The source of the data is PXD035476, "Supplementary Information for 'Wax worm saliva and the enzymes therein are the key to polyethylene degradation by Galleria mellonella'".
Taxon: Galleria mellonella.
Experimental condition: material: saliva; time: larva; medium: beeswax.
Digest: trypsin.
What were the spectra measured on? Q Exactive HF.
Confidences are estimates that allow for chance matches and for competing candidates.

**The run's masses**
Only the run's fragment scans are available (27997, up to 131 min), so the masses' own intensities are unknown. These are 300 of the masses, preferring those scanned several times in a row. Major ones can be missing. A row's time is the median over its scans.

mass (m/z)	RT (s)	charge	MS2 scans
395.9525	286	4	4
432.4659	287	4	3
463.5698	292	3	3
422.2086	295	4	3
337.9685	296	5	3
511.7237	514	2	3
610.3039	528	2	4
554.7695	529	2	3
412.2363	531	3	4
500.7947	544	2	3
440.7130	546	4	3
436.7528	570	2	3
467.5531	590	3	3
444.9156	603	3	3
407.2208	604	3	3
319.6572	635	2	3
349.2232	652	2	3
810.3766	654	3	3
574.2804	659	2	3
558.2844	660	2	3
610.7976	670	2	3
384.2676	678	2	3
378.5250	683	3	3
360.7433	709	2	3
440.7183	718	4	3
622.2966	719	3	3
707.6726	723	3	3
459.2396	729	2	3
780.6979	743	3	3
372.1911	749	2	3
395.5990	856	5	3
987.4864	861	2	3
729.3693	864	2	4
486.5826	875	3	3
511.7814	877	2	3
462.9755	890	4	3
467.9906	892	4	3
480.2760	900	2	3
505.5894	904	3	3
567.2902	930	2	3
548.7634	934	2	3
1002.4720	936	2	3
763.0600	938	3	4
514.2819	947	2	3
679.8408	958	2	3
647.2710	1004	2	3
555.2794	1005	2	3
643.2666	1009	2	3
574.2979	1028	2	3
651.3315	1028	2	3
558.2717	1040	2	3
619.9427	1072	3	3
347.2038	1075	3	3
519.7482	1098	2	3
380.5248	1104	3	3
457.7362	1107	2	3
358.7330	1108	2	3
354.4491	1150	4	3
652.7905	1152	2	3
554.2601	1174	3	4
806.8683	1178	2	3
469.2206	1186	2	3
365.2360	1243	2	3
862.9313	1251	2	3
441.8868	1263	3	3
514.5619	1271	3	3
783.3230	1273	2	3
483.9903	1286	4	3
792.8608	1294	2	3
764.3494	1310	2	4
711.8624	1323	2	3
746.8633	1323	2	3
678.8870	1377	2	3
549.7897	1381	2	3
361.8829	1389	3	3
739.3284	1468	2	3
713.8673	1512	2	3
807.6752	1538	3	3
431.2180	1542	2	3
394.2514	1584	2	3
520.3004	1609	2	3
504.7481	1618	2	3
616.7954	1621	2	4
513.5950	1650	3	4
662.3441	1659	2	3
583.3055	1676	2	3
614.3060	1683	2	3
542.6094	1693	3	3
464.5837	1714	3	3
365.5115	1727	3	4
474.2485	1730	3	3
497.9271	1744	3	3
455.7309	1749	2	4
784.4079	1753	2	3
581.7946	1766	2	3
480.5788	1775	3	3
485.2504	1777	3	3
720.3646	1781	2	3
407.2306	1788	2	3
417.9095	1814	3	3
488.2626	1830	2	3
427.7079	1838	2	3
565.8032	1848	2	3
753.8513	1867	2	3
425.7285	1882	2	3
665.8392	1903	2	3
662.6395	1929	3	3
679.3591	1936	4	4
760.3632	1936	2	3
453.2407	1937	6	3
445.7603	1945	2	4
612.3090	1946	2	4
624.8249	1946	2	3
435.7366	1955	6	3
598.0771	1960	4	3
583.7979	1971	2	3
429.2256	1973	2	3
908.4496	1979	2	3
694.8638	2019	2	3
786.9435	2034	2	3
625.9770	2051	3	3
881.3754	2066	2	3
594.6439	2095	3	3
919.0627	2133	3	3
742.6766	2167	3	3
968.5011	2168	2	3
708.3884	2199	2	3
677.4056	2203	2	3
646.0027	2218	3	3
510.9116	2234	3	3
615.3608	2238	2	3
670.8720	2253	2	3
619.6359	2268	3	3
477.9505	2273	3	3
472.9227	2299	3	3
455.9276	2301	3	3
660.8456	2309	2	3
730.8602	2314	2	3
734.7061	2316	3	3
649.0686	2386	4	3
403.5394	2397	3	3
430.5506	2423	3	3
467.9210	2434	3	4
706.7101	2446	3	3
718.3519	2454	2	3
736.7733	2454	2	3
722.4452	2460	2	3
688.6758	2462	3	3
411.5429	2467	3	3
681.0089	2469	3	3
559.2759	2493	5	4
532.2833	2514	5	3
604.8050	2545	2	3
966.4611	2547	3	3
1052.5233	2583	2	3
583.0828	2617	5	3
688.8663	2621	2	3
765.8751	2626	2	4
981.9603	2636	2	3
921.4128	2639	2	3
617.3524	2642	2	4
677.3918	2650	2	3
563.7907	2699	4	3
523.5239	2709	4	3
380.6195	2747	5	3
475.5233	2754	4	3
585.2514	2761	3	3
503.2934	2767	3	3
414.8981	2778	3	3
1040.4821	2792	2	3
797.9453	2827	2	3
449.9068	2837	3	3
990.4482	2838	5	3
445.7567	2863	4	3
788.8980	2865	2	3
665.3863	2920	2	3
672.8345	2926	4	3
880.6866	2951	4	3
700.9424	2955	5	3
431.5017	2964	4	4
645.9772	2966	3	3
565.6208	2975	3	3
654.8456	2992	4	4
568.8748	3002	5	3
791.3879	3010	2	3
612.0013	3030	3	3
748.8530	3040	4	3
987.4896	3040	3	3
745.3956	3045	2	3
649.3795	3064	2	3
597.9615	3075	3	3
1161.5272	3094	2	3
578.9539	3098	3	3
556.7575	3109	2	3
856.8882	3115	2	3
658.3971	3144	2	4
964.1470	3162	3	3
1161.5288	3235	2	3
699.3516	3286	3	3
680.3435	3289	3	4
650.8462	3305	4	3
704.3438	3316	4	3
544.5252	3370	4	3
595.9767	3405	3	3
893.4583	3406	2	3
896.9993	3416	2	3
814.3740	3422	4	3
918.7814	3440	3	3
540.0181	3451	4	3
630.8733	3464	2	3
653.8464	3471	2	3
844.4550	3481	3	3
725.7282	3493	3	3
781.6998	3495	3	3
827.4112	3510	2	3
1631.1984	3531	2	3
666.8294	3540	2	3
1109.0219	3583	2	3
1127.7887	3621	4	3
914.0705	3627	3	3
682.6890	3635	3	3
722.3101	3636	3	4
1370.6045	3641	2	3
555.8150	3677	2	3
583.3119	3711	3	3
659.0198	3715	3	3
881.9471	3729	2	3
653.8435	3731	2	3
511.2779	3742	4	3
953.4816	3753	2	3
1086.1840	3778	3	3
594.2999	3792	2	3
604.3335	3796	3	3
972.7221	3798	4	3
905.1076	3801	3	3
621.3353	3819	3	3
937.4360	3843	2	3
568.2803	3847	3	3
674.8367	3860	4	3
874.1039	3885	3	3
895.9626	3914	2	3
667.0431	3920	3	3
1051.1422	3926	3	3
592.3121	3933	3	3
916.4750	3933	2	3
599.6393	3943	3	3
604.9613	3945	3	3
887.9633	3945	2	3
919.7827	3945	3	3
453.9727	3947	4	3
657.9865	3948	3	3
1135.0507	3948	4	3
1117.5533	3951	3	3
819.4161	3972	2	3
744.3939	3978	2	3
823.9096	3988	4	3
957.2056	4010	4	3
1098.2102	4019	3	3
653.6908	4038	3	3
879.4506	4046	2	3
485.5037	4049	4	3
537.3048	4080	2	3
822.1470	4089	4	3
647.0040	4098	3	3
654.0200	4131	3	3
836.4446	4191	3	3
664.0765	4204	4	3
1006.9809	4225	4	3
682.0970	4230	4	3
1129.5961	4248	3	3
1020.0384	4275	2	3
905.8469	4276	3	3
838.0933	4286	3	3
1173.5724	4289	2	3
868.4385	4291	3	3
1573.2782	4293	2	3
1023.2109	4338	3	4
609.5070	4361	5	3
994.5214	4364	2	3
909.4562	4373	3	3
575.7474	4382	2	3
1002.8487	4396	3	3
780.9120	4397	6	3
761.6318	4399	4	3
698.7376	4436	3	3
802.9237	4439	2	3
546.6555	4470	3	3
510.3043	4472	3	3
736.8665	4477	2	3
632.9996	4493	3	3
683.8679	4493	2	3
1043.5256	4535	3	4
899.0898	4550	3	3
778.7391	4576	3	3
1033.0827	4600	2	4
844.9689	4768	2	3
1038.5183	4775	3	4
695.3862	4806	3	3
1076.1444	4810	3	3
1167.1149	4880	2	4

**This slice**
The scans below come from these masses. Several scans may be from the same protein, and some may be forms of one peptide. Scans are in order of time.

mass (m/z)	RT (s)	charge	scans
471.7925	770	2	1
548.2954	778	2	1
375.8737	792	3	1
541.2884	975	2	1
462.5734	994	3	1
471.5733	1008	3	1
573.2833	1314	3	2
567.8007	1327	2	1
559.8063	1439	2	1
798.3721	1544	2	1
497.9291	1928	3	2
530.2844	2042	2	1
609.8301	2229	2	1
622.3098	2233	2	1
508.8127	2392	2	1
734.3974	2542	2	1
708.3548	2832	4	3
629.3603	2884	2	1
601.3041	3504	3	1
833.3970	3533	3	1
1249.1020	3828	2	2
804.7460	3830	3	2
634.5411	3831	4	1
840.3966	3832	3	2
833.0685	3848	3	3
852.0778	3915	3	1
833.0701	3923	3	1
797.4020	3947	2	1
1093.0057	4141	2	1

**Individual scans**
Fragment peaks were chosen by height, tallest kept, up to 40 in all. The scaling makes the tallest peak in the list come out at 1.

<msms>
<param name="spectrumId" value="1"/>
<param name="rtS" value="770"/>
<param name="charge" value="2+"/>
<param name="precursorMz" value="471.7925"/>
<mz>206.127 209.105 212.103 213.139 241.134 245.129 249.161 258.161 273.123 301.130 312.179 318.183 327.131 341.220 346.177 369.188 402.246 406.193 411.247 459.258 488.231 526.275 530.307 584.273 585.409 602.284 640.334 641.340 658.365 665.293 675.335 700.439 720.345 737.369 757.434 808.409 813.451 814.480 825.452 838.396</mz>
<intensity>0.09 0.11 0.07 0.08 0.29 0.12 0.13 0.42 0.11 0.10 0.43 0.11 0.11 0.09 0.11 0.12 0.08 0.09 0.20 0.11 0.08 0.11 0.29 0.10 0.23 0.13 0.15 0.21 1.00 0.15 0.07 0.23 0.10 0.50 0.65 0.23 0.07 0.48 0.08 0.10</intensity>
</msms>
Best candidate: KNDIALIR
Certainty: 0.70
Fragment annotation:
y7 814.48
y6 700.44
y5 585.41

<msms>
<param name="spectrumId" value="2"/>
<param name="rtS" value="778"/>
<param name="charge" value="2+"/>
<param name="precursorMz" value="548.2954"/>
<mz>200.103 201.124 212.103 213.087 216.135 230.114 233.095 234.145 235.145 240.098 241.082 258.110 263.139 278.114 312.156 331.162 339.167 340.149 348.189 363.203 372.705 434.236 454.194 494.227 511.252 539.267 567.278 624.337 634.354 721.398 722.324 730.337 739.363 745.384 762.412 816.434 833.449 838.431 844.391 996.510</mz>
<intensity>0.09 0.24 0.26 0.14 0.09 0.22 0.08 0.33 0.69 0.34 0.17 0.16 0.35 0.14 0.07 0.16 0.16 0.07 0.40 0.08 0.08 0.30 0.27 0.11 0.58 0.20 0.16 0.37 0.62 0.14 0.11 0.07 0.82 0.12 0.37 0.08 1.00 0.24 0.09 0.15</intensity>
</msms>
Best candidate: VYAQSIATSR
Certainty: 0.99
Fragment annotation:
y8 833.45
a2 235.15
y6 634.35
y7 762.41
b2 263.14
y4 434.24
y9 996.51
y7-NH3 745.38
b8-H2O 816.43
y7-H2O^2 372.71
y3 363.20
Probable second peptide in the scan: QEVDLYNSK/2 at m/z 548.27, with y2 234.15, b2 258.11, y3 348.19, y4 511.25, y5 624.34, y6 739.36, y7 838.43

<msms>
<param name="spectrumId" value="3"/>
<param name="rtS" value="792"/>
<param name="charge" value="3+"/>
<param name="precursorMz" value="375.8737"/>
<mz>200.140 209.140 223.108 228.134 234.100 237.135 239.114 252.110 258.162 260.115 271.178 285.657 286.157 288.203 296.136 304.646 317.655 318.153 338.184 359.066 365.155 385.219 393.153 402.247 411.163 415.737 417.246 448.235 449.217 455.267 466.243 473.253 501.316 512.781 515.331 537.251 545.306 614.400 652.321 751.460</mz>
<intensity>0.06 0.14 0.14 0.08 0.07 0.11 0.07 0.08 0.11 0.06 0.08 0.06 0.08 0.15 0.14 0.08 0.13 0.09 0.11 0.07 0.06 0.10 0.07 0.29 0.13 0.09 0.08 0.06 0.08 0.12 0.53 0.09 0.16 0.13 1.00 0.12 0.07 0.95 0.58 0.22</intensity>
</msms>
Best candidate: TDGTHVINLR
Certainty: 0.99
Fragment annotation:
y4 515.33
y5 614.40
y3 402.25
y6 751.46
y2 288.20
internal HV-CO 209.14
internal GTH 296.14
y9^2 512.78
internal DGTH 411.16
y8^2 455.27
internal HV 237.14
internal THV 338.18
y3-NH3 385.22
y2-NH3 271.18
internal IN 228.13
internal TH 239.11
internal IN-CO 200.14

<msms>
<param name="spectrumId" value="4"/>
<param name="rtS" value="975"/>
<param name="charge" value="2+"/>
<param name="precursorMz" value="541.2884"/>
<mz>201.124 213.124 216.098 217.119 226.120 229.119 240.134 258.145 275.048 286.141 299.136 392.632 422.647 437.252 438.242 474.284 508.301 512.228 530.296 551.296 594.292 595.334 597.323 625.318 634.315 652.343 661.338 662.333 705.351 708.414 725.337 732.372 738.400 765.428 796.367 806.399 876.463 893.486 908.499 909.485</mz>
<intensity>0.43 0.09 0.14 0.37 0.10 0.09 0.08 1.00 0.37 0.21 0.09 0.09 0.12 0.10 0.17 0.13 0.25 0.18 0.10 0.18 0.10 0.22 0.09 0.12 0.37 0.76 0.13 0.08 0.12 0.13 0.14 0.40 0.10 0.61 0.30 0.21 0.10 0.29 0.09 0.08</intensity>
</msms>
Best candidate: TSQITNYVR
Certainty: 0.99
Fragment annotation:
y5 652.34
y6 765.43
y7 893.49
y4 551.30
y7-H2O^2 438.24
y7-NH3 876.46
y3 437.25
b3-H2O 299.14

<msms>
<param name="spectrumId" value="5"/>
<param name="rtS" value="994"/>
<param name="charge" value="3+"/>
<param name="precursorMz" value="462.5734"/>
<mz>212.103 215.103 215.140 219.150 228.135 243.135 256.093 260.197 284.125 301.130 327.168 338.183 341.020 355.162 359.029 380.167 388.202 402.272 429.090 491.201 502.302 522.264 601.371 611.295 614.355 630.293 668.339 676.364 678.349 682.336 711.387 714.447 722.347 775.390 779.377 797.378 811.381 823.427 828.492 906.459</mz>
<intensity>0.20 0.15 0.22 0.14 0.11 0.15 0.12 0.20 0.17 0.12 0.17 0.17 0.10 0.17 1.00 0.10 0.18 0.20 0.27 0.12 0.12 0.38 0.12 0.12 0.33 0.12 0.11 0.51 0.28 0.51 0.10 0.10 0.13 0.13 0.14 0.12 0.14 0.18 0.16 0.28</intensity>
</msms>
Best candidate: AATVHYEPDAALK
Certainty: 0.90
Fragment annotation:
y9^2 522.26
y6 614.36
y8 906.46
y4 402.27
y2 260.20
b12-H2O^2 611.30

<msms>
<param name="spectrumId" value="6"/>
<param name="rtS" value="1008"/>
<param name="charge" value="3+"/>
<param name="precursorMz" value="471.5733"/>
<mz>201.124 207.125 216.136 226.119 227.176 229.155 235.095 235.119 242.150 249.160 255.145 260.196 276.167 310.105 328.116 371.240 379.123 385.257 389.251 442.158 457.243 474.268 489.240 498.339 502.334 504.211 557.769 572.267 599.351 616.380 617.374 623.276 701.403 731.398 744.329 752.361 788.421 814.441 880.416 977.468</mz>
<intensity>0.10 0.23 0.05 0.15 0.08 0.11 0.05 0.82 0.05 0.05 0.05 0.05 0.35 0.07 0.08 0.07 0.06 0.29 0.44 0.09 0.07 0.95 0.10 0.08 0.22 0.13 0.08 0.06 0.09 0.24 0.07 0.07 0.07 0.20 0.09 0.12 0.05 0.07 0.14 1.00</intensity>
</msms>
Best candidate: SIPHPQYDPTTR as its M+1 isotope
Certainty: 0.99
Fragment annotation:
y8 977.47
y4 474.27
internal PH 235.12
y2 276.17
internal PH-CO 207.13
internal PQ 226.12
y7 880.42
internal PQYD 504.21
y6 752.36
b2 201.12
y8^2 489.24
y9^2 557.77
y4-NH3 457.24
y5-NH3 572.27

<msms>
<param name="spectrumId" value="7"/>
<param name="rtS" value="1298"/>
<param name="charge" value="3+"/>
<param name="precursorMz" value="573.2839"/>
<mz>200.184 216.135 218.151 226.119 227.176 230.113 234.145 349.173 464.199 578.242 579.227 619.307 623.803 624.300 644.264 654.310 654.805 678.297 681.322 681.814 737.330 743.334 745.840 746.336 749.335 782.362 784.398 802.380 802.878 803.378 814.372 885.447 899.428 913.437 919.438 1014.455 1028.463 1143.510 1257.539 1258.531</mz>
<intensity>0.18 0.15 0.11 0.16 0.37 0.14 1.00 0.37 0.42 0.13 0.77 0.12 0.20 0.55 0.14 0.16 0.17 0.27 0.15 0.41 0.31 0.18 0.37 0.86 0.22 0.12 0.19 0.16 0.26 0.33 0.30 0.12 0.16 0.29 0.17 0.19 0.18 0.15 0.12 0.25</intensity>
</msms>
Best candidate: no reliable match

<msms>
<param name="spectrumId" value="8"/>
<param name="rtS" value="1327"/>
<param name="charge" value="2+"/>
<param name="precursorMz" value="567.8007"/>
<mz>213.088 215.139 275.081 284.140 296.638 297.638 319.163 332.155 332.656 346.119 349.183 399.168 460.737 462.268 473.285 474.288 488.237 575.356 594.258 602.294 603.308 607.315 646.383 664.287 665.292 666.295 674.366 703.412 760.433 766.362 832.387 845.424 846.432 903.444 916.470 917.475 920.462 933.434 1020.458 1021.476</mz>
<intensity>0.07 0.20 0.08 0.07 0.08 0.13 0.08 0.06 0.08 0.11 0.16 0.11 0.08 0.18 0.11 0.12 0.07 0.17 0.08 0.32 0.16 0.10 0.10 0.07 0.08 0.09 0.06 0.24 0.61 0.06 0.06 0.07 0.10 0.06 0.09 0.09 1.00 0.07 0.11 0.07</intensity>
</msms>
Best candidate: TLC(+57.02)GGALISSR
Certainty: 0.99
Fragment annotation:
y9 920.46
y8 760.43
y7 703.41
b2 215.14
y4 462.27
y5 575.36
y3 349.18
internal C(+57.02)GGA 346.12
y6 646.38
internal C(+57.02)GG 275.08
y9^2 460.74
y9-NH3 903.44
y3-NH3 332.16

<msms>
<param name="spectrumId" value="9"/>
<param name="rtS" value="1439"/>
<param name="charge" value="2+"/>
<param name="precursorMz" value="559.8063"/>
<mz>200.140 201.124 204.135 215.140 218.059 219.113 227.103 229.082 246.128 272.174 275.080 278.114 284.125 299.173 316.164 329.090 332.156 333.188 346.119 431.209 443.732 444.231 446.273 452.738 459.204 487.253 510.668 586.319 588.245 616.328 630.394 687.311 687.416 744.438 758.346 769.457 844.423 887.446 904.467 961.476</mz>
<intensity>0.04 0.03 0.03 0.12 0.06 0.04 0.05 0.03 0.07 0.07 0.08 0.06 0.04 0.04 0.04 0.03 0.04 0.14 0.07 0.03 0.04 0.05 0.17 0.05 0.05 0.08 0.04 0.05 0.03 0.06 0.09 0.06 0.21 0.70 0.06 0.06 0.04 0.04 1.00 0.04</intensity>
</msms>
Best candidate: TLC(+57.02)GGALISAR
Certainty: 0.99
Fragment annotation:
y9 904.47
y8 744.44
y7 687.42
y4 446.27
y3 333.19
b2 215.14
y6 630.39
internal C(+57.02)GG 275.08
internal C(+57.02)GGA 346.12
internal C(+57.02)G 218.06
y9^2 452.74
y3-NH3 316.16
y9-NH3 887.45
internal GGAL 299.17
y9-H2O^2 443.73
internal IS 201.12

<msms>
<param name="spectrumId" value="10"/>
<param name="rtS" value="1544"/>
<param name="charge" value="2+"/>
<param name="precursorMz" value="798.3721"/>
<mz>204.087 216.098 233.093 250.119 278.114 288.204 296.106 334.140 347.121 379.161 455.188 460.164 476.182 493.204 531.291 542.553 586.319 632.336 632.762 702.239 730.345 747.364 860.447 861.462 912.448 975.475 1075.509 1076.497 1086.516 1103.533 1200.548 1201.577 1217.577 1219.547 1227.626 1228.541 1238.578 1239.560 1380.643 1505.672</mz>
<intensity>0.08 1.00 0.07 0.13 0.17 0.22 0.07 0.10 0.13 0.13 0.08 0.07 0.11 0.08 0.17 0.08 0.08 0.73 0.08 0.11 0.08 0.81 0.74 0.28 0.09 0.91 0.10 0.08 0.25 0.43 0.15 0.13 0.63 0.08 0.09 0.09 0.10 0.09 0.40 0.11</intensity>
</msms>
Best candidate: TNYNQDIDTNELR
Certainty: 0.99
Fragment annotation:
b2 216.10
y8 975.48
y6 747.36
y7 860.45
y5 632.34
y10 1217.58
y9 1103.53
y11 1380.64
y9-NH3 1086.52
y2 288.20
internal NY 278.11
y4 531.29
y10-NH3 1200.55
b3 379.16
internal NY-CO 250.12
b4-NH3 476.18
b4 493.20
internal DTNE 460.16

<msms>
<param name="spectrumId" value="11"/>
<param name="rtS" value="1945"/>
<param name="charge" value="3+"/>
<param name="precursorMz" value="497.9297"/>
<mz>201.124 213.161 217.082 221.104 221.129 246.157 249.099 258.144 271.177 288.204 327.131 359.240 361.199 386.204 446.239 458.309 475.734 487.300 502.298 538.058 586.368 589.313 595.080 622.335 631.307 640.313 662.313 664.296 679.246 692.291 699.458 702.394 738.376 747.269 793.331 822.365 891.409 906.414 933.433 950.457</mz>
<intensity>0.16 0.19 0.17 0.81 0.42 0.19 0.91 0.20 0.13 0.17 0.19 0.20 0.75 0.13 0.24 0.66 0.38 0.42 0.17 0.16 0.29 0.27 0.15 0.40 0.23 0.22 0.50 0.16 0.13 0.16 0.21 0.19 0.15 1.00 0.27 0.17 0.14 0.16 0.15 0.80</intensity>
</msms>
Best candidate: none found

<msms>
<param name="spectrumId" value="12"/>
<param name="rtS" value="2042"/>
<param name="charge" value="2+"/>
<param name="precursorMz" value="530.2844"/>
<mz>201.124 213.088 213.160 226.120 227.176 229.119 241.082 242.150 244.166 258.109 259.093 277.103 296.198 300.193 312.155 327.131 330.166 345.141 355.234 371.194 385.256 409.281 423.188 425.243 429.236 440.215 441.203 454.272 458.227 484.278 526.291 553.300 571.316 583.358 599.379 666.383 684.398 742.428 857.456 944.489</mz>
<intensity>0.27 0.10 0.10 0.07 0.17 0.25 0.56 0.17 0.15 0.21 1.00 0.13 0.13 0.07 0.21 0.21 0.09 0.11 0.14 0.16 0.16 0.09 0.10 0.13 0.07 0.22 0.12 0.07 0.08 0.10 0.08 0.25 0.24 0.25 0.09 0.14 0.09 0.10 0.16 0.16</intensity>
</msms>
Best candidate: ILQESIVEE
Certainty: 0.99
Fragment annotation:
y2-H2O 259.09
b5-H2O 553.30
b5 571.32
internal QES-H2O 327.13
internal ESI-H2O 312.16
b2 227.18
internal LQE 371.19
b6-H2O 666.38
b3 355.23
y2 277.10
internal QES 345.14
b4 484.28
internal ESI 330.17
b6 684.40
internal LQES 458.23
internal ESIV 429.24
internal SIV 300.19

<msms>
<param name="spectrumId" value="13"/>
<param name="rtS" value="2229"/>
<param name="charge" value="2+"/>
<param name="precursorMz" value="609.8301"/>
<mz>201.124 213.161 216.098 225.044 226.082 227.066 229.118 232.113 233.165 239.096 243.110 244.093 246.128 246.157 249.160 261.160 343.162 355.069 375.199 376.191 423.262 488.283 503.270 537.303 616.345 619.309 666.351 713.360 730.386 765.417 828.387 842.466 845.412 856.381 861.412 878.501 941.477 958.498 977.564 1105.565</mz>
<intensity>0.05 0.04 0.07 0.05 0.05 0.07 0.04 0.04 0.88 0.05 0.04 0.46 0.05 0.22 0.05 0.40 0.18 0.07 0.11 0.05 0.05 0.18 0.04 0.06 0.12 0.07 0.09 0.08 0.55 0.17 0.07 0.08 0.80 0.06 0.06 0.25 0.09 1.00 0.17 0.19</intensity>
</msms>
Best candidate: LFLDNQLEAR
Certainty: 0.99
Fragment annotation:
y8 958.50
a2 233.17
y7 845.41
y6 730.39
b2 261.16
y2 246.16
y9 1105.57
internal LDN 343.16
y4 488.28
y5 616.35
y3 375.20
y8-NH3 941.48
b6-H2O 713.36
y7-NH3 828.39
internal LD-CO 201.12
internal NQ 243.11
internal LD 229.12

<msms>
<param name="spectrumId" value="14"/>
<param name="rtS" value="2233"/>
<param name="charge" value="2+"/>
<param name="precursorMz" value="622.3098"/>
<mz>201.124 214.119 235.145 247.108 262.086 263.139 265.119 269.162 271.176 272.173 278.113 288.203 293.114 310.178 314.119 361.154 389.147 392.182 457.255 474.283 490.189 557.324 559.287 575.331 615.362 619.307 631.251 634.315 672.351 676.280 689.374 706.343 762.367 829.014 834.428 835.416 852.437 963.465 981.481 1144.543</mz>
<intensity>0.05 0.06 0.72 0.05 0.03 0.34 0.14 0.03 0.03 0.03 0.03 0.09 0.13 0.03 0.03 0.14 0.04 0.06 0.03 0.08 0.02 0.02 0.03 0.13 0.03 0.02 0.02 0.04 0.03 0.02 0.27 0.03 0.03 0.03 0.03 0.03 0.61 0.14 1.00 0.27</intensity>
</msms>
Best candidate: VYEYNTWIR
Certainty: 0.99
Fragment annotation:
y7 981.48
a2 235.15
y6 852.44
b2 263.14
y5 689.37
y8 1144.54
y7-H2O 963.47
internal YE-CO 265.12
internal YE 293.11
y4 575.33
y2 288.20
y3 474.28
b3 392.18
y2-NH3 271.18
y5-NH3 672.35
y3-NH3 457.26
y6-NH3 835.42
y6-H2O 834.43
internal YN 278.11
y4-H2O 557.32

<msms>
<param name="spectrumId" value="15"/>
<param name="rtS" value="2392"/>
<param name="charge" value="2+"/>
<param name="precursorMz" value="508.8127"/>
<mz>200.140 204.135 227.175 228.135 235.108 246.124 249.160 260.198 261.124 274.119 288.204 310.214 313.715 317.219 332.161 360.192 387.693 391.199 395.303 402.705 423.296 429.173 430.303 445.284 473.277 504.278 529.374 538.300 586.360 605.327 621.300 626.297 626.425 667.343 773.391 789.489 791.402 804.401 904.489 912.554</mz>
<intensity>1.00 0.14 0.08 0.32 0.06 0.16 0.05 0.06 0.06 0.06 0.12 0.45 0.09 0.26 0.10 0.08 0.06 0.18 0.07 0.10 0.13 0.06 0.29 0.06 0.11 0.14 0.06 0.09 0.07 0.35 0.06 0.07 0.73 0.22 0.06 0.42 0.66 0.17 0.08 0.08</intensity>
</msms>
Best candidate: NLYPVLLGK
Certainty: 0.99
Fragment annotation:
a2 200.14
y6 626.43
internal PVL 310.21
y7 789.49
b2 228.14
y4 430.30
y3 317.22
b3 391.20
y2 204.14
internal PVLL 423.30
internal LYPV 473.28
y6^2 313.72
internal LL 227.18
internal YPV 360.19
internal YP 261.12
y5 529.37

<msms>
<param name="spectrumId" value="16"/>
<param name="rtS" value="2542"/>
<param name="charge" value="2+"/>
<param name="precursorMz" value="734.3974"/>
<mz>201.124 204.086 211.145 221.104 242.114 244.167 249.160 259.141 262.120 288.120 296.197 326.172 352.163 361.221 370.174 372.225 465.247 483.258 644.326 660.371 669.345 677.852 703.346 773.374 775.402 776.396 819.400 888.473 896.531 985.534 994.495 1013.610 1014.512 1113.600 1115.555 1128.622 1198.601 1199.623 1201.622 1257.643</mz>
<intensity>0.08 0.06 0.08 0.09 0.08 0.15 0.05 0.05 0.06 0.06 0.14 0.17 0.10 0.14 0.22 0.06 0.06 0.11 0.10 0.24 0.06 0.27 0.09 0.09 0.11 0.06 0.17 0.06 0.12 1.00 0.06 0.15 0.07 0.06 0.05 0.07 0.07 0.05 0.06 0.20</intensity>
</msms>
Best candidate: LPGSQPLDALDSVR
Certainty: 0.99
Fragment annotation:
y9 985.53
y13^2 677.85
y6 660.37
internal PGSQ 370.17
y12 1257.64
internal PLD 326.17
y3 361.22
y7 775.40
b5 483.26
internal PGS 242.11
b2 211.15
y8 888.47
b5-H2O 465.25
y10 1113.60
y13-NH3^2 669.35

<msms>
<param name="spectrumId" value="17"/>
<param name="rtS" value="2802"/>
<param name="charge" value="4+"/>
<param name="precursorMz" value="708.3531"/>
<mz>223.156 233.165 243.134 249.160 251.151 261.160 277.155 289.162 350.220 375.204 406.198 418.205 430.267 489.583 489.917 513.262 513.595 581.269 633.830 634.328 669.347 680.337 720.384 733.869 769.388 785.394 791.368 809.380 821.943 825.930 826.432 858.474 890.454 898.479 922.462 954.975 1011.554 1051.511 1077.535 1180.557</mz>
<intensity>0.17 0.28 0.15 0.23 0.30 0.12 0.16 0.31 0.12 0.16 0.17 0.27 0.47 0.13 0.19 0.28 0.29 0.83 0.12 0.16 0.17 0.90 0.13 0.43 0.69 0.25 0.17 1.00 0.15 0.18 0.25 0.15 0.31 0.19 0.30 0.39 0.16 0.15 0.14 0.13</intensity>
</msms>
Best candidate: unassigned

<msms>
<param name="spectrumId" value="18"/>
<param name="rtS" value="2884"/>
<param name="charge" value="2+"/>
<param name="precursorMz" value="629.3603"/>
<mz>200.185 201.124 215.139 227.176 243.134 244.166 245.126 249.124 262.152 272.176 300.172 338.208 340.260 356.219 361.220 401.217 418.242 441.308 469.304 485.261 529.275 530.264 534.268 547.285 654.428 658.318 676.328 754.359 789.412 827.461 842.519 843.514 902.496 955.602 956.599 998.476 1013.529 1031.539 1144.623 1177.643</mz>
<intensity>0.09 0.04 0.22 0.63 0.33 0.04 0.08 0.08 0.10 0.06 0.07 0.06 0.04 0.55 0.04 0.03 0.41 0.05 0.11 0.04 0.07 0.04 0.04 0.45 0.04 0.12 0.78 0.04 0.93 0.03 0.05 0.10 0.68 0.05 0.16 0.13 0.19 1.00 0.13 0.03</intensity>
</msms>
Best candidate: LLELLEEGVSR
Certainty: 0.99
Fragment annotation:
y9 1031.54
y7 789.41
y6 676.33
y8 902.50
b2 227.18
b3 356.22
y5 547.29
y4 418.24
internal LE 243.13
internal LE-CO 215.14
y9-H2O 1013.53
y10 1144.62
y6-H2O 658.32
b4 469.30
y2 262.15
y2-NH3 245.13
y5-H2O 529.28
b3-H2O 338.21
a4 441.31
y3 361.22
internal ELLE 485.26
y4-NH3 401.22

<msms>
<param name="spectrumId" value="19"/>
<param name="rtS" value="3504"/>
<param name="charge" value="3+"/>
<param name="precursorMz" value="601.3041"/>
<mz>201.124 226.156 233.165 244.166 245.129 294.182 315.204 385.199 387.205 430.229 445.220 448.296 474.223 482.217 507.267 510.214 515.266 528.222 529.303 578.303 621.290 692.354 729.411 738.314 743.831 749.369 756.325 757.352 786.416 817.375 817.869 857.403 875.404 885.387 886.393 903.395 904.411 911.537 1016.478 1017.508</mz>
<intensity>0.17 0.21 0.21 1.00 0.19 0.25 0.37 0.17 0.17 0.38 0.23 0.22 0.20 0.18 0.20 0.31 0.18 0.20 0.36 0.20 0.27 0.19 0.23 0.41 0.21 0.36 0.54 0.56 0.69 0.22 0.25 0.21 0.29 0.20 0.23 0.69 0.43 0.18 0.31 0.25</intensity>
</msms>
Best candidate: EFNHIDFLWAVDAPK
Certainty: 0.99
Fragment annotation:
y2 244.17
b7 903.40
y7 786.42
b6 756.33
b6-H2O 738.31
y4 430.23
y3 315.20
y5 529.30
b4-H2O 510.21
b8 1016.48
a7 875.40
y2-H2O 226.16
b4 528.22
b7-H2O 885.39
y7-NH3^2 385.20

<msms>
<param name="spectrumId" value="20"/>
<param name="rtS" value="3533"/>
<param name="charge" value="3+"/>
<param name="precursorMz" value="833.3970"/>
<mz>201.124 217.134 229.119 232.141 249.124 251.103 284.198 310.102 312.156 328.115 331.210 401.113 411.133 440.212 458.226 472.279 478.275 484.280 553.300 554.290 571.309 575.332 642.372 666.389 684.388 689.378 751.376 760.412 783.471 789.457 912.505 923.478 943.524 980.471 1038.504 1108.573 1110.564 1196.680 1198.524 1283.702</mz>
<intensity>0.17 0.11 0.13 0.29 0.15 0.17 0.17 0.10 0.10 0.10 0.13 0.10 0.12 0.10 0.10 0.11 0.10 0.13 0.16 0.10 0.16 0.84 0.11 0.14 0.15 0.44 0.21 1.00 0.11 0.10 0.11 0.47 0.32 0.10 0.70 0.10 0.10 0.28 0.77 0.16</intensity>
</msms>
Compared with scan 12, the neutral mass is about 1438.61 Da heavier. Recurring here: scan 12's b4, b5 and b6.
Best candidate: ILQESIVEEC(+57.02)VC(+57.02)N(+0.98)YANPFVGR
Certainty: 0.99
Fragment annotation:
y7 760.41
y5 575.33
y10 1198.52
y9 1038.50
y8 923.48
y6 689.38
y2 232.14
internal SI 201.12
b5-H2O 553.30
b5 571.31
b6 684.39
b6-H2O 666.39
y3 331.21
internal VE 229.12
b4 484.28
b7 783.47
b8 912.51
internal LQES 458.23
y4 478.28
b5-NH3 554.29

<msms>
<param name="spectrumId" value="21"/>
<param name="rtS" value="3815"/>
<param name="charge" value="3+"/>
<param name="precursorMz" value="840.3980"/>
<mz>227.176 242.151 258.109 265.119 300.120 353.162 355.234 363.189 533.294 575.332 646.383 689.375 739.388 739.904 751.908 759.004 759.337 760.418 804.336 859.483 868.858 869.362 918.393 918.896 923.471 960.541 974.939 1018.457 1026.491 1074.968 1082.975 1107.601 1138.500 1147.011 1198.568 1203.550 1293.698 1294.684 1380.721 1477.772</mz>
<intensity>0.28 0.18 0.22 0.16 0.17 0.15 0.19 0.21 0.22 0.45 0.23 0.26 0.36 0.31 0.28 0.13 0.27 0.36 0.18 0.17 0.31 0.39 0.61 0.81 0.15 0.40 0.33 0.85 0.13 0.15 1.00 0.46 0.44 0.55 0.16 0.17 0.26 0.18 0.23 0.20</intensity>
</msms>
Compared with scan 20, this peptide measures about 21.00 Da heavier. The peaks in common include that scan's y5, y6, y7 and y8.
Best candidate: ILQESIVEEC(+57.02)VC(+57.02)NYANPFVGR + a sodium ion in place of a proton (+21.982 Da) (site open)
Certainty: 0.90
Fragment annotation:
y18^2 1082.98
y17^2 1018.46
y15^2 isotope 918.90
y15^2 918.39
y19^2 1147.01
y5 575.33
y19-NH3^2 1138.50
y14^2 isotope 869.36
y7 760.42
y16^2 974.94
y14^2 868.86
b2 227.18
y6 689.38
internal QE 258.11
b3 355.23
y13^2 804.34
internal LQ 242.15
y20^2 1203.55
y8 923.47

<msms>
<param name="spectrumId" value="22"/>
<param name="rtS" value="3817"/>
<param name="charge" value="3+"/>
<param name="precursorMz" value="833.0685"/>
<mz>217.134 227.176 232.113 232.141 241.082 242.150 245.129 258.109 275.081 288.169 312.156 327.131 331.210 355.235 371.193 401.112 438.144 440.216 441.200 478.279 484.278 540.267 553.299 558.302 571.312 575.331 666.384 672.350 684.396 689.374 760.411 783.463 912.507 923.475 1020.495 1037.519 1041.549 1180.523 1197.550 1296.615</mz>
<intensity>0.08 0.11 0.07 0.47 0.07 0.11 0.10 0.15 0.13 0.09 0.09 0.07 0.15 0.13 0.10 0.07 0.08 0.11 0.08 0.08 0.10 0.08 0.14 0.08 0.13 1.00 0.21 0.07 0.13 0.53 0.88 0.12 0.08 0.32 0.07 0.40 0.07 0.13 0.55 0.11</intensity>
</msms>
Relative to scan 20, this peptide measures about 0.99 Da lighter. Shared peaks include scan 20's b8, y2, y3, y4, y5, y6, y7 and y8. Moved by the same mass: that scan's y9 to 1037.52, y10 to 1197.55.
Best candidate: ILQESIVEEC(+57.02)VC(+57.02)NYANPFVGR
Certainty: 0.99
Fragment annotation:
y5 575.33
y7 760.41
y10 1197.55
y6 689.37
y2 232.14
y9 1037.52
y8 923.48
b6-H2O 666.38
internal QE 258.11
y3 331.21
b5-H2O 553.30
y10-NH3 1180.52
internal C(+57.02)N 275.08
b5 571.31
b3 355.24
b6 684.40
b7 783.46
internal LQ 242.15
y11 1296.62
b2 227.18
b4 484.28
internal PF 245.13
internal LQE 371.19
y5^2 288.17
y4 478.28
internal C(+57.02)NY 438.14
internal PF-CO 217.13
b8 912.51
y5-NH3 558.30
b9 1041.55
y9-NH3 1020.50
y6-NH3 672.35

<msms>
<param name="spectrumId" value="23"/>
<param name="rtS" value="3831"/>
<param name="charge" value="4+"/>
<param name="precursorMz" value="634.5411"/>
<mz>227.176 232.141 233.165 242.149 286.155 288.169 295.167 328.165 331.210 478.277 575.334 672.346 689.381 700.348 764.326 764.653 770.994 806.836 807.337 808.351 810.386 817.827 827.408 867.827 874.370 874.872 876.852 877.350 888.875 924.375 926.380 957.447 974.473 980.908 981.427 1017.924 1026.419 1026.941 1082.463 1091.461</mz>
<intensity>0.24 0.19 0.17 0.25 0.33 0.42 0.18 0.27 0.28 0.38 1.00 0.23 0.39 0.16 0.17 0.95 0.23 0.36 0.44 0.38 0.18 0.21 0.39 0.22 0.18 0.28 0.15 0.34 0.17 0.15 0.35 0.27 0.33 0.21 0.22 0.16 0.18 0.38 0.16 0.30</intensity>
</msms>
Best candidate: ILQESIVEEC(+57.02)VC(+57.02)NYANPFVGR, carrying a calcium ion in place of two protons (+37.947 Da) at an undetermined site
Certainty: 0.40
Fragment annotation:
y5 575.33
y5^2 288.17
y6 689.38
y4 478.28
y15^2 926.38
y3 331.21
b2 227.18
y6-NH3 672.35
y14-H2O^2 867.83
y2 232.14
y18-NH3^2 1082.46
y17-NH3^2 1017.92
y14^2 876.85

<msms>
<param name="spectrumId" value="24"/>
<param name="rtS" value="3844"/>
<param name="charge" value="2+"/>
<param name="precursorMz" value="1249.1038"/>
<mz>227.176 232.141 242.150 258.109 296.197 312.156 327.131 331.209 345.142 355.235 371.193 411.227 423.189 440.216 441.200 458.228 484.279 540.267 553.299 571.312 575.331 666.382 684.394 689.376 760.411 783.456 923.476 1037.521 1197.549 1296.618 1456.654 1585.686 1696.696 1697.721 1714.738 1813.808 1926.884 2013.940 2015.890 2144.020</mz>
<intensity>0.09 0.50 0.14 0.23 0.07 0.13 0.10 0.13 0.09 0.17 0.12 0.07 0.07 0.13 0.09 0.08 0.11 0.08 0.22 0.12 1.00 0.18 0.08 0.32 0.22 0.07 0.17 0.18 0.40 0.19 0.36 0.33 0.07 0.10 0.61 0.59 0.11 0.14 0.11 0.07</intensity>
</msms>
The same neutral mass as scan 22, in a different charge state and at about the same time. Recurring here: that scan's y3, y5, y6, y7, y8, y9, y10 and y11.
Best candidate: ILQESIVEEC(+57.02)VC(+57.02)NYANPFVGR
Certainty: 0.99
Fragment annotation:
y5 575.33
y14 1714.74
y15 1813.81
y2 232.14
y10 1197.55
y12 1456.65
y13 1585.69
y6 689.38
internal QE 258.11
y7 760.41
b5-H2O 553.30
y11 1296.62
y9 1037.52
b6-H2O 666.38
b3 355.24
y8 923.48
internal LQ 242.15
y17 2013.94
y3 331.21
b5 571.31
internal LQE 371.19
y16 1926.88
b4 484.28
internal QES-H2O 327.13
y14-NH3 1697.72
internal QES 345.14
b2 227.18
internal LQES 458.23
b6 684.39
b7 783.46

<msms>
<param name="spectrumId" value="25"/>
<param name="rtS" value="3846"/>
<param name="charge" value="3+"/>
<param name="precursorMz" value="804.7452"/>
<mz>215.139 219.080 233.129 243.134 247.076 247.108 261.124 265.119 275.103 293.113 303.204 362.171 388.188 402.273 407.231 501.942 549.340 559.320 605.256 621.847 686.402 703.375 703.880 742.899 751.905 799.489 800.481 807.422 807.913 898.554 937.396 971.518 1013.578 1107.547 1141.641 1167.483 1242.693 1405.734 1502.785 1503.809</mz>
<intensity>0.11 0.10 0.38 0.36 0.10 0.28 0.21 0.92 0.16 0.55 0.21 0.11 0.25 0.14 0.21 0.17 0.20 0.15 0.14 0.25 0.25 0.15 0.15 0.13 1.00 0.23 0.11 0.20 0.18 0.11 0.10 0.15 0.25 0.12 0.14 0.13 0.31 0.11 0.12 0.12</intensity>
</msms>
Best candidate: GTFHYMVSDELGAQILELPYK as its M+1 isotope
Certainty: 0.40
Alternative assignments: AGNLTEVLVRDAGHMVPHDQPR, 0.05
More than one sequence is compatible with the scan.
Fragment annotation (first sequence):
y3 407.23
b10 1167.48

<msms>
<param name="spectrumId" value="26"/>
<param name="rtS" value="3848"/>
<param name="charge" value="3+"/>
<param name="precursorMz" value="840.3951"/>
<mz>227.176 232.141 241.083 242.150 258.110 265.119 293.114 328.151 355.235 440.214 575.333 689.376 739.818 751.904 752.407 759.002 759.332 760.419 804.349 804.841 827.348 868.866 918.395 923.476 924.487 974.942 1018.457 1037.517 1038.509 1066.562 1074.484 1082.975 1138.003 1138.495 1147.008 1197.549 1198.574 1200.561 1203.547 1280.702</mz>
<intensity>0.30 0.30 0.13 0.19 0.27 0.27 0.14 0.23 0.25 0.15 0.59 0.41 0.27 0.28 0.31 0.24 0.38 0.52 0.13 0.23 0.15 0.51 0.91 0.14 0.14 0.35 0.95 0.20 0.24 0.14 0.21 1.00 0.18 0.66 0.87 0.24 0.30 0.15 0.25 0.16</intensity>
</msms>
The same precursor as scan 21. The peaks in common include that scan's y13^2, y14^2, y15^2, y16^2, y17^2, y18^2, y19^2 and y20^2.
Best candidate: ILQESIVEEC(+57.02)VC(+57.02)NYANPFVGR plus a sodium ion in place of a proton (+21.982 Da), site not determined
Certainty: 0.90
Fragment annotation:
y18^2 1082.98
y17^2 1018.46
y15^2 918.40
y19^2 1147.01
y19-NH3^2 1138.50
y5 575.33
y7 760.42
y14^2 868.87
y6 689.38
y16^2 974.94
y2 232.14
b2 227.18
internal QE 258.11
y20^2 1203.55
b3 355.24
y10 1197.55
y9 1037.52
internal LQ 242.15
y19-H2O^2 1138.00
y8 isotope 924.49
y8 923.48
y13^2 804.35

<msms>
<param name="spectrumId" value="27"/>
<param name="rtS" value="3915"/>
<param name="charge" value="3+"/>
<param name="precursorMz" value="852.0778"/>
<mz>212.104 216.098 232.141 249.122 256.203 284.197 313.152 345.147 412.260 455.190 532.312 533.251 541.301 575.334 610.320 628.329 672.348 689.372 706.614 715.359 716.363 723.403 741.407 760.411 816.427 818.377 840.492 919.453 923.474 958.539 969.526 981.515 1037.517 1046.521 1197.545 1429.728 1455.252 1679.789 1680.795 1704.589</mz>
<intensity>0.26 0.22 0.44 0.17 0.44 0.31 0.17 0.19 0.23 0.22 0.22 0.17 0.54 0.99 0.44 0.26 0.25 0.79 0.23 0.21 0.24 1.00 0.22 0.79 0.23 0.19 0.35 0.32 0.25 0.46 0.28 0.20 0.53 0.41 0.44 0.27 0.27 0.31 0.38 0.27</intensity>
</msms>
Against scan 24, the neutral mass is about 57.02 Da heavier. Shared peaks include scan 24's y2, y5, y6, y7, y8, y9 and y10. Moved by the same mass: that scan's b2 to 284.20, b3 to 412.26, b4 to 541.30, b5 to 628.33, b6 to 741.41.
Best candidate: (+57.02)-ILQESIVEEC(+57.02)VC(+57.02)NYANPFVGR
Certainty: 0.75
Fragment annotation:
b6-H2O 723.40
y5 575.33
y7 760.41
y6 689.37
b4 541.30
y9 1037.52
a2 256.20
y10 1197.55
b5-H2O 610.32
y2 232.14
b7 840.49
b2 284.20
b8 969.53
b5 628.33
internal NP 212.10
y8 923.47
y6-NH3 672.35
b3 412.26
b6 741.41

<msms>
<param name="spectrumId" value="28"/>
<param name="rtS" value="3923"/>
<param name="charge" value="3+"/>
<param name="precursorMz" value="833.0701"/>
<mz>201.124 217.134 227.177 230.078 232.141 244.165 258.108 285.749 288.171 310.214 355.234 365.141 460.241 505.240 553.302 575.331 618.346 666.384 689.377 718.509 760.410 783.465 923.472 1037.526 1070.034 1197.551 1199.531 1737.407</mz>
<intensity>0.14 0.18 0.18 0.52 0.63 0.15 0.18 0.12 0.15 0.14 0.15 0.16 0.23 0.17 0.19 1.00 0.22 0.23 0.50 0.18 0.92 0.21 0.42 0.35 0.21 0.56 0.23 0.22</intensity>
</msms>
The same neutral mass as scan 24, at another charge. Shared peaks include that scan's b7, y2, y5, y6, y7, y8, y9 and y10.
Best candidate: ILQESIVEEC(+57.02)VC(+57.02)NYANPFVGR
Certainty: 0.99
Fragment annotation:
y5 575.33
y7 760.41
y2 232.14
y10 1197.55
y6 689.38
y8 923.47
y9 1037.53
b6-H2O 666.38
b7 783.47
b5-H2O 553.30
internal QE 258.11
b2 227.18
y5^2 288.17
b3 355.23
internal SI 201.12

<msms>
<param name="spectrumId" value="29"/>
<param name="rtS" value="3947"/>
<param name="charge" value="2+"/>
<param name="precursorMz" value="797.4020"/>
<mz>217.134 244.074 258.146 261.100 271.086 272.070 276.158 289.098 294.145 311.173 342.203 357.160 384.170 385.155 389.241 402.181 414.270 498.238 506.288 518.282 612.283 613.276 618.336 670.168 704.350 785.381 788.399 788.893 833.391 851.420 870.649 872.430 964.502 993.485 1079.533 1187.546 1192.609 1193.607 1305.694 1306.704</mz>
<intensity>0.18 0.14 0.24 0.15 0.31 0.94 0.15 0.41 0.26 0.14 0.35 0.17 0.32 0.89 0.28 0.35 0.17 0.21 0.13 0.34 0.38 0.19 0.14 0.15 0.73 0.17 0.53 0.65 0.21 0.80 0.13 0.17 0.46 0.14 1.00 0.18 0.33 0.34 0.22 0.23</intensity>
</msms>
Best candidate: QC(+57.02)LLDLFGEELEK
Certainty: 0.90
Fragment annotation:
y9 1079.53
b2-NH3 272.07
b3-NH3 385.16
y7 851.42
y6 704.35
precursor-NH3^2 788.89
precursor-H2O^2 788.40
y8 964.50
b2 289.10
b5-H2O 612.28
b3 402.18
internal LLD 342.20
y10 isotope 1193.61
y4 518.28
y10 1192.61
b3-H2O 384.17
b2-H2O 271.09
y3 389.24
y2-H2O 258.15
y11 isotope 1306.70
y11 1305.69
y7-H2O 833.39
b4-NH3 498.24
b5-NH3 613.28
b10-H2O 1187.55
b7-H2O 872.43
y2 276.16
a2 261.10

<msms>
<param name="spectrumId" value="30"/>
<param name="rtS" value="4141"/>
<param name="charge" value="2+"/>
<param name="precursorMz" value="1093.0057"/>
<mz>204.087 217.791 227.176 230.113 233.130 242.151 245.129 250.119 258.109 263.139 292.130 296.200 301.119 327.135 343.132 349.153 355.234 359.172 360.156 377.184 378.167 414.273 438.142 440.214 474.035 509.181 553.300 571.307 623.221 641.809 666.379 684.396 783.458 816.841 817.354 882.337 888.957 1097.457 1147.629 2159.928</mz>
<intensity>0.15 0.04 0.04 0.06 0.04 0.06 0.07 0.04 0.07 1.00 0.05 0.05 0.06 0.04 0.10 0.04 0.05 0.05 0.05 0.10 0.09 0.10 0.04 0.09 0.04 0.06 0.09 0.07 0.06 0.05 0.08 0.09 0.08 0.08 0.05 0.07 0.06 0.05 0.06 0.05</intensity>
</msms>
Relative to scan 22, this peptide measures about 312.19 Da lighter. Shared peaks include that scan's b2, b3, b5, b6 and b7. Moved by the same mass: that scan's y5 to 263.14 (y2 here), y6 to 377.18 (y3 here).
Best candidate: ILQESIVEEC(+57.02)VC(+57.02)NYANPF
Certainty: 0.90
Fragment annotation:
y2 263.14
y3 377.18
b5-H2O 553.30
b6 684.40
b6-H2O 666.38
b7 783.46
internal QE 258.11
b5 571.31
y2-H2O 245.13
internal C(+57.02)NYA 509.18
internal QE-CO 230.11
internal LQ 242.15
b3 355.23
y3-H2O 359.17
y3-NH3 360.16
b2 227.18
internal C(+57.02)NY 438.14
internal NYA 349.15

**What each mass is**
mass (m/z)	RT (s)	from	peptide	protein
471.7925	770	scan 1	KNDIALIR (uncertain)	CLIP domain-containing serine protease (A0ABM3MDP9), if the peptide is right
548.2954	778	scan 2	VYAQSIATSR	glutathione transferase (A0ABM3MUR4)
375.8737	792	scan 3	TDGTHVINLR	Rpsa
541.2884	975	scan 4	TSQITNYVR	Gastric triacylglycerol lipase-like (A0ABM3ME14)
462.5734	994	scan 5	AATVHYEPDAALK	glutathione transferase (A0ABM3MUR4)
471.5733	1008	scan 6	SIPHPQYDPTTR as its M+1 isotope	CLIP domain-containing serine protease (A0ABM3MDP9)
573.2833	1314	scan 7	no label	-
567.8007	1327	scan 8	TLC(+57.02)GGALISSR	CLIP domain-containing serine protease (A0ABM3MDP9)
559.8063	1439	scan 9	TLC(+57.02)GGALISAR	a variant or close relative of CLIP domain-containing serine protease (A0ABM3MDP9)
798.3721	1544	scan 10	TNYNQDIDTNELR	Gastric triacylglycerol lipase-like (A0ABM3ME14)
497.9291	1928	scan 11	no label	-
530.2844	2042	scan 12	ILQESIVEE	Apolipophorin isoform X1 (A0A6J1X726)
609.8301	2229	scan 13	LFLDNQLEAR	Serine protease inhibitor 88Ea-like (A0A6J1X8N5)
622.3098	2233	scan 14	VYEYNTWIR	CLIP domain-containing serine protease (A0ABM3MDP9)
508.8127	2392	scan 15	NLYPVLLGK	glutathione transferase (A0ABM3MUR4)
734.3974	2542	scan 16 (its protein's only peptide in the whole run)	LPGSQPLDALDSVR	E1 ubiquitin-activating enzyme (A0ABM3MQ04) (rests on one peptide)
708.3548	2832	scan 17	no label	-
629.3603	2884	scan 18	LLELLEEGVSR	Gastric triacylglycerol lipase-like (A0ABM3ME14)
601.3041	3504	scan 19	EFNHIDFLWAVDAPK	Gastric triacylglycerol lipase-like (A0ABM3ME14)
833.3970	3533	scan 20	ILQESIVEEC(+57.02)VC(+57.02)N(+0.98)YANPFVGR	Apolipophorin isoform X1 (A0A6J1X726)
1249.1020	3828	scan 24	ILQESIVEEC(+57.02)VC(+57.02)NYANPFVGR	Apolipophorin isoform X1 (A0A6J1X726)
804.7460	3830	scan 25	GTFHYMVSDELGAQILELPYK as its M+1 isotope (only a guess)	Serine protease inhibitor 88Ea-like (A0A6J1X8N5), if the peptide is right
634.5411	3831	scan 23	ILQESIVEEC(+57.02)VC(+57.02)NYANPFVGR + a calcium ion in place of two protons (+37.947 Da) (site open) (only a guess)	Apolipophorin isoform X1 (A0A6J1X726), if the peptide is right
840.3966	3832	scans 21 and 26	ILQESIVEEC(+57.02)VC(+57.02)NYANPFVGR, carrying a sodium ion in place of a proton (+21.982 Da) at an undetermined site	Apolipophorin isoform X1 (A0A6J1X726)
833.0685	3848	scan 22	ILQESIVEEC(+57.02)VC(+57.02)NYANPFVGR	Apolipophorin isoform X1 (A0A6J1X726)
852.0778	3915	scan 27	(+57.02)-ILQESIVEEC(+57.02)VC(+57.02)NYANPFVGR (uncertain)	Apolipophorin isoform X1 (A0A6J1X726), if the peptide is right
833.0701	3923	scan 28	ILQESIVEEC(+57.02)VC(+57.02)NYANPFVGR	Apolipophorin isoform X1 (A0A6J1X726)
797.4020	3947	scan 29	QC(+57.02)LLDLFGEELEK	Serine protease inhibitor 88Ea-like (A0A6J1X8N5)
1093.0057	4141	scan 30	ILQESIVEEC(+57.02)VC(+57.02)NYANPF	Apolipophorin isoform X1 (A0A6J1X726)

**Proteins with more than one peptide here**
- Scans 2, 5 and 15: 3 peptides of glutathione transferase (LOC113513243, A0ABM3MUR4). These scans cover residues 60-69, 102-114 and 124-132 of its 204 residues.
- Scans 4, 10, 18 and 19: 4 peptides of Gastric triacylglycerol lipase-like (LOC113512065, A0ABM3ME14). These scans cover residues 37-45, 467-481 and 487-510 of its 516 residues.
- Scans 6, 8, 9 and 14: 4 peptides of CLIP domain-containing serine protease (LOC128200367, A0ABM3MDP9) or of its close relatives. Scan 1 may belong here too.
- Scans 12, 20, 21, 22, 24, 26, 28 and 30: 3 peptides of Apolipophorin isoform X1 (LOC113521068, A0A6J1X726). These scans cover residues 3269-3289 of its 3305 residues. Scans 23 and 27 may belong here too.
- Scans 13 and 29: 2 peptides of Serine protease inhibitor 88Ea-like (LOC113522527, A0A6J1X8N5). These scans cover residues 130-152 of its 412 residues. Scan 25 may belong here too.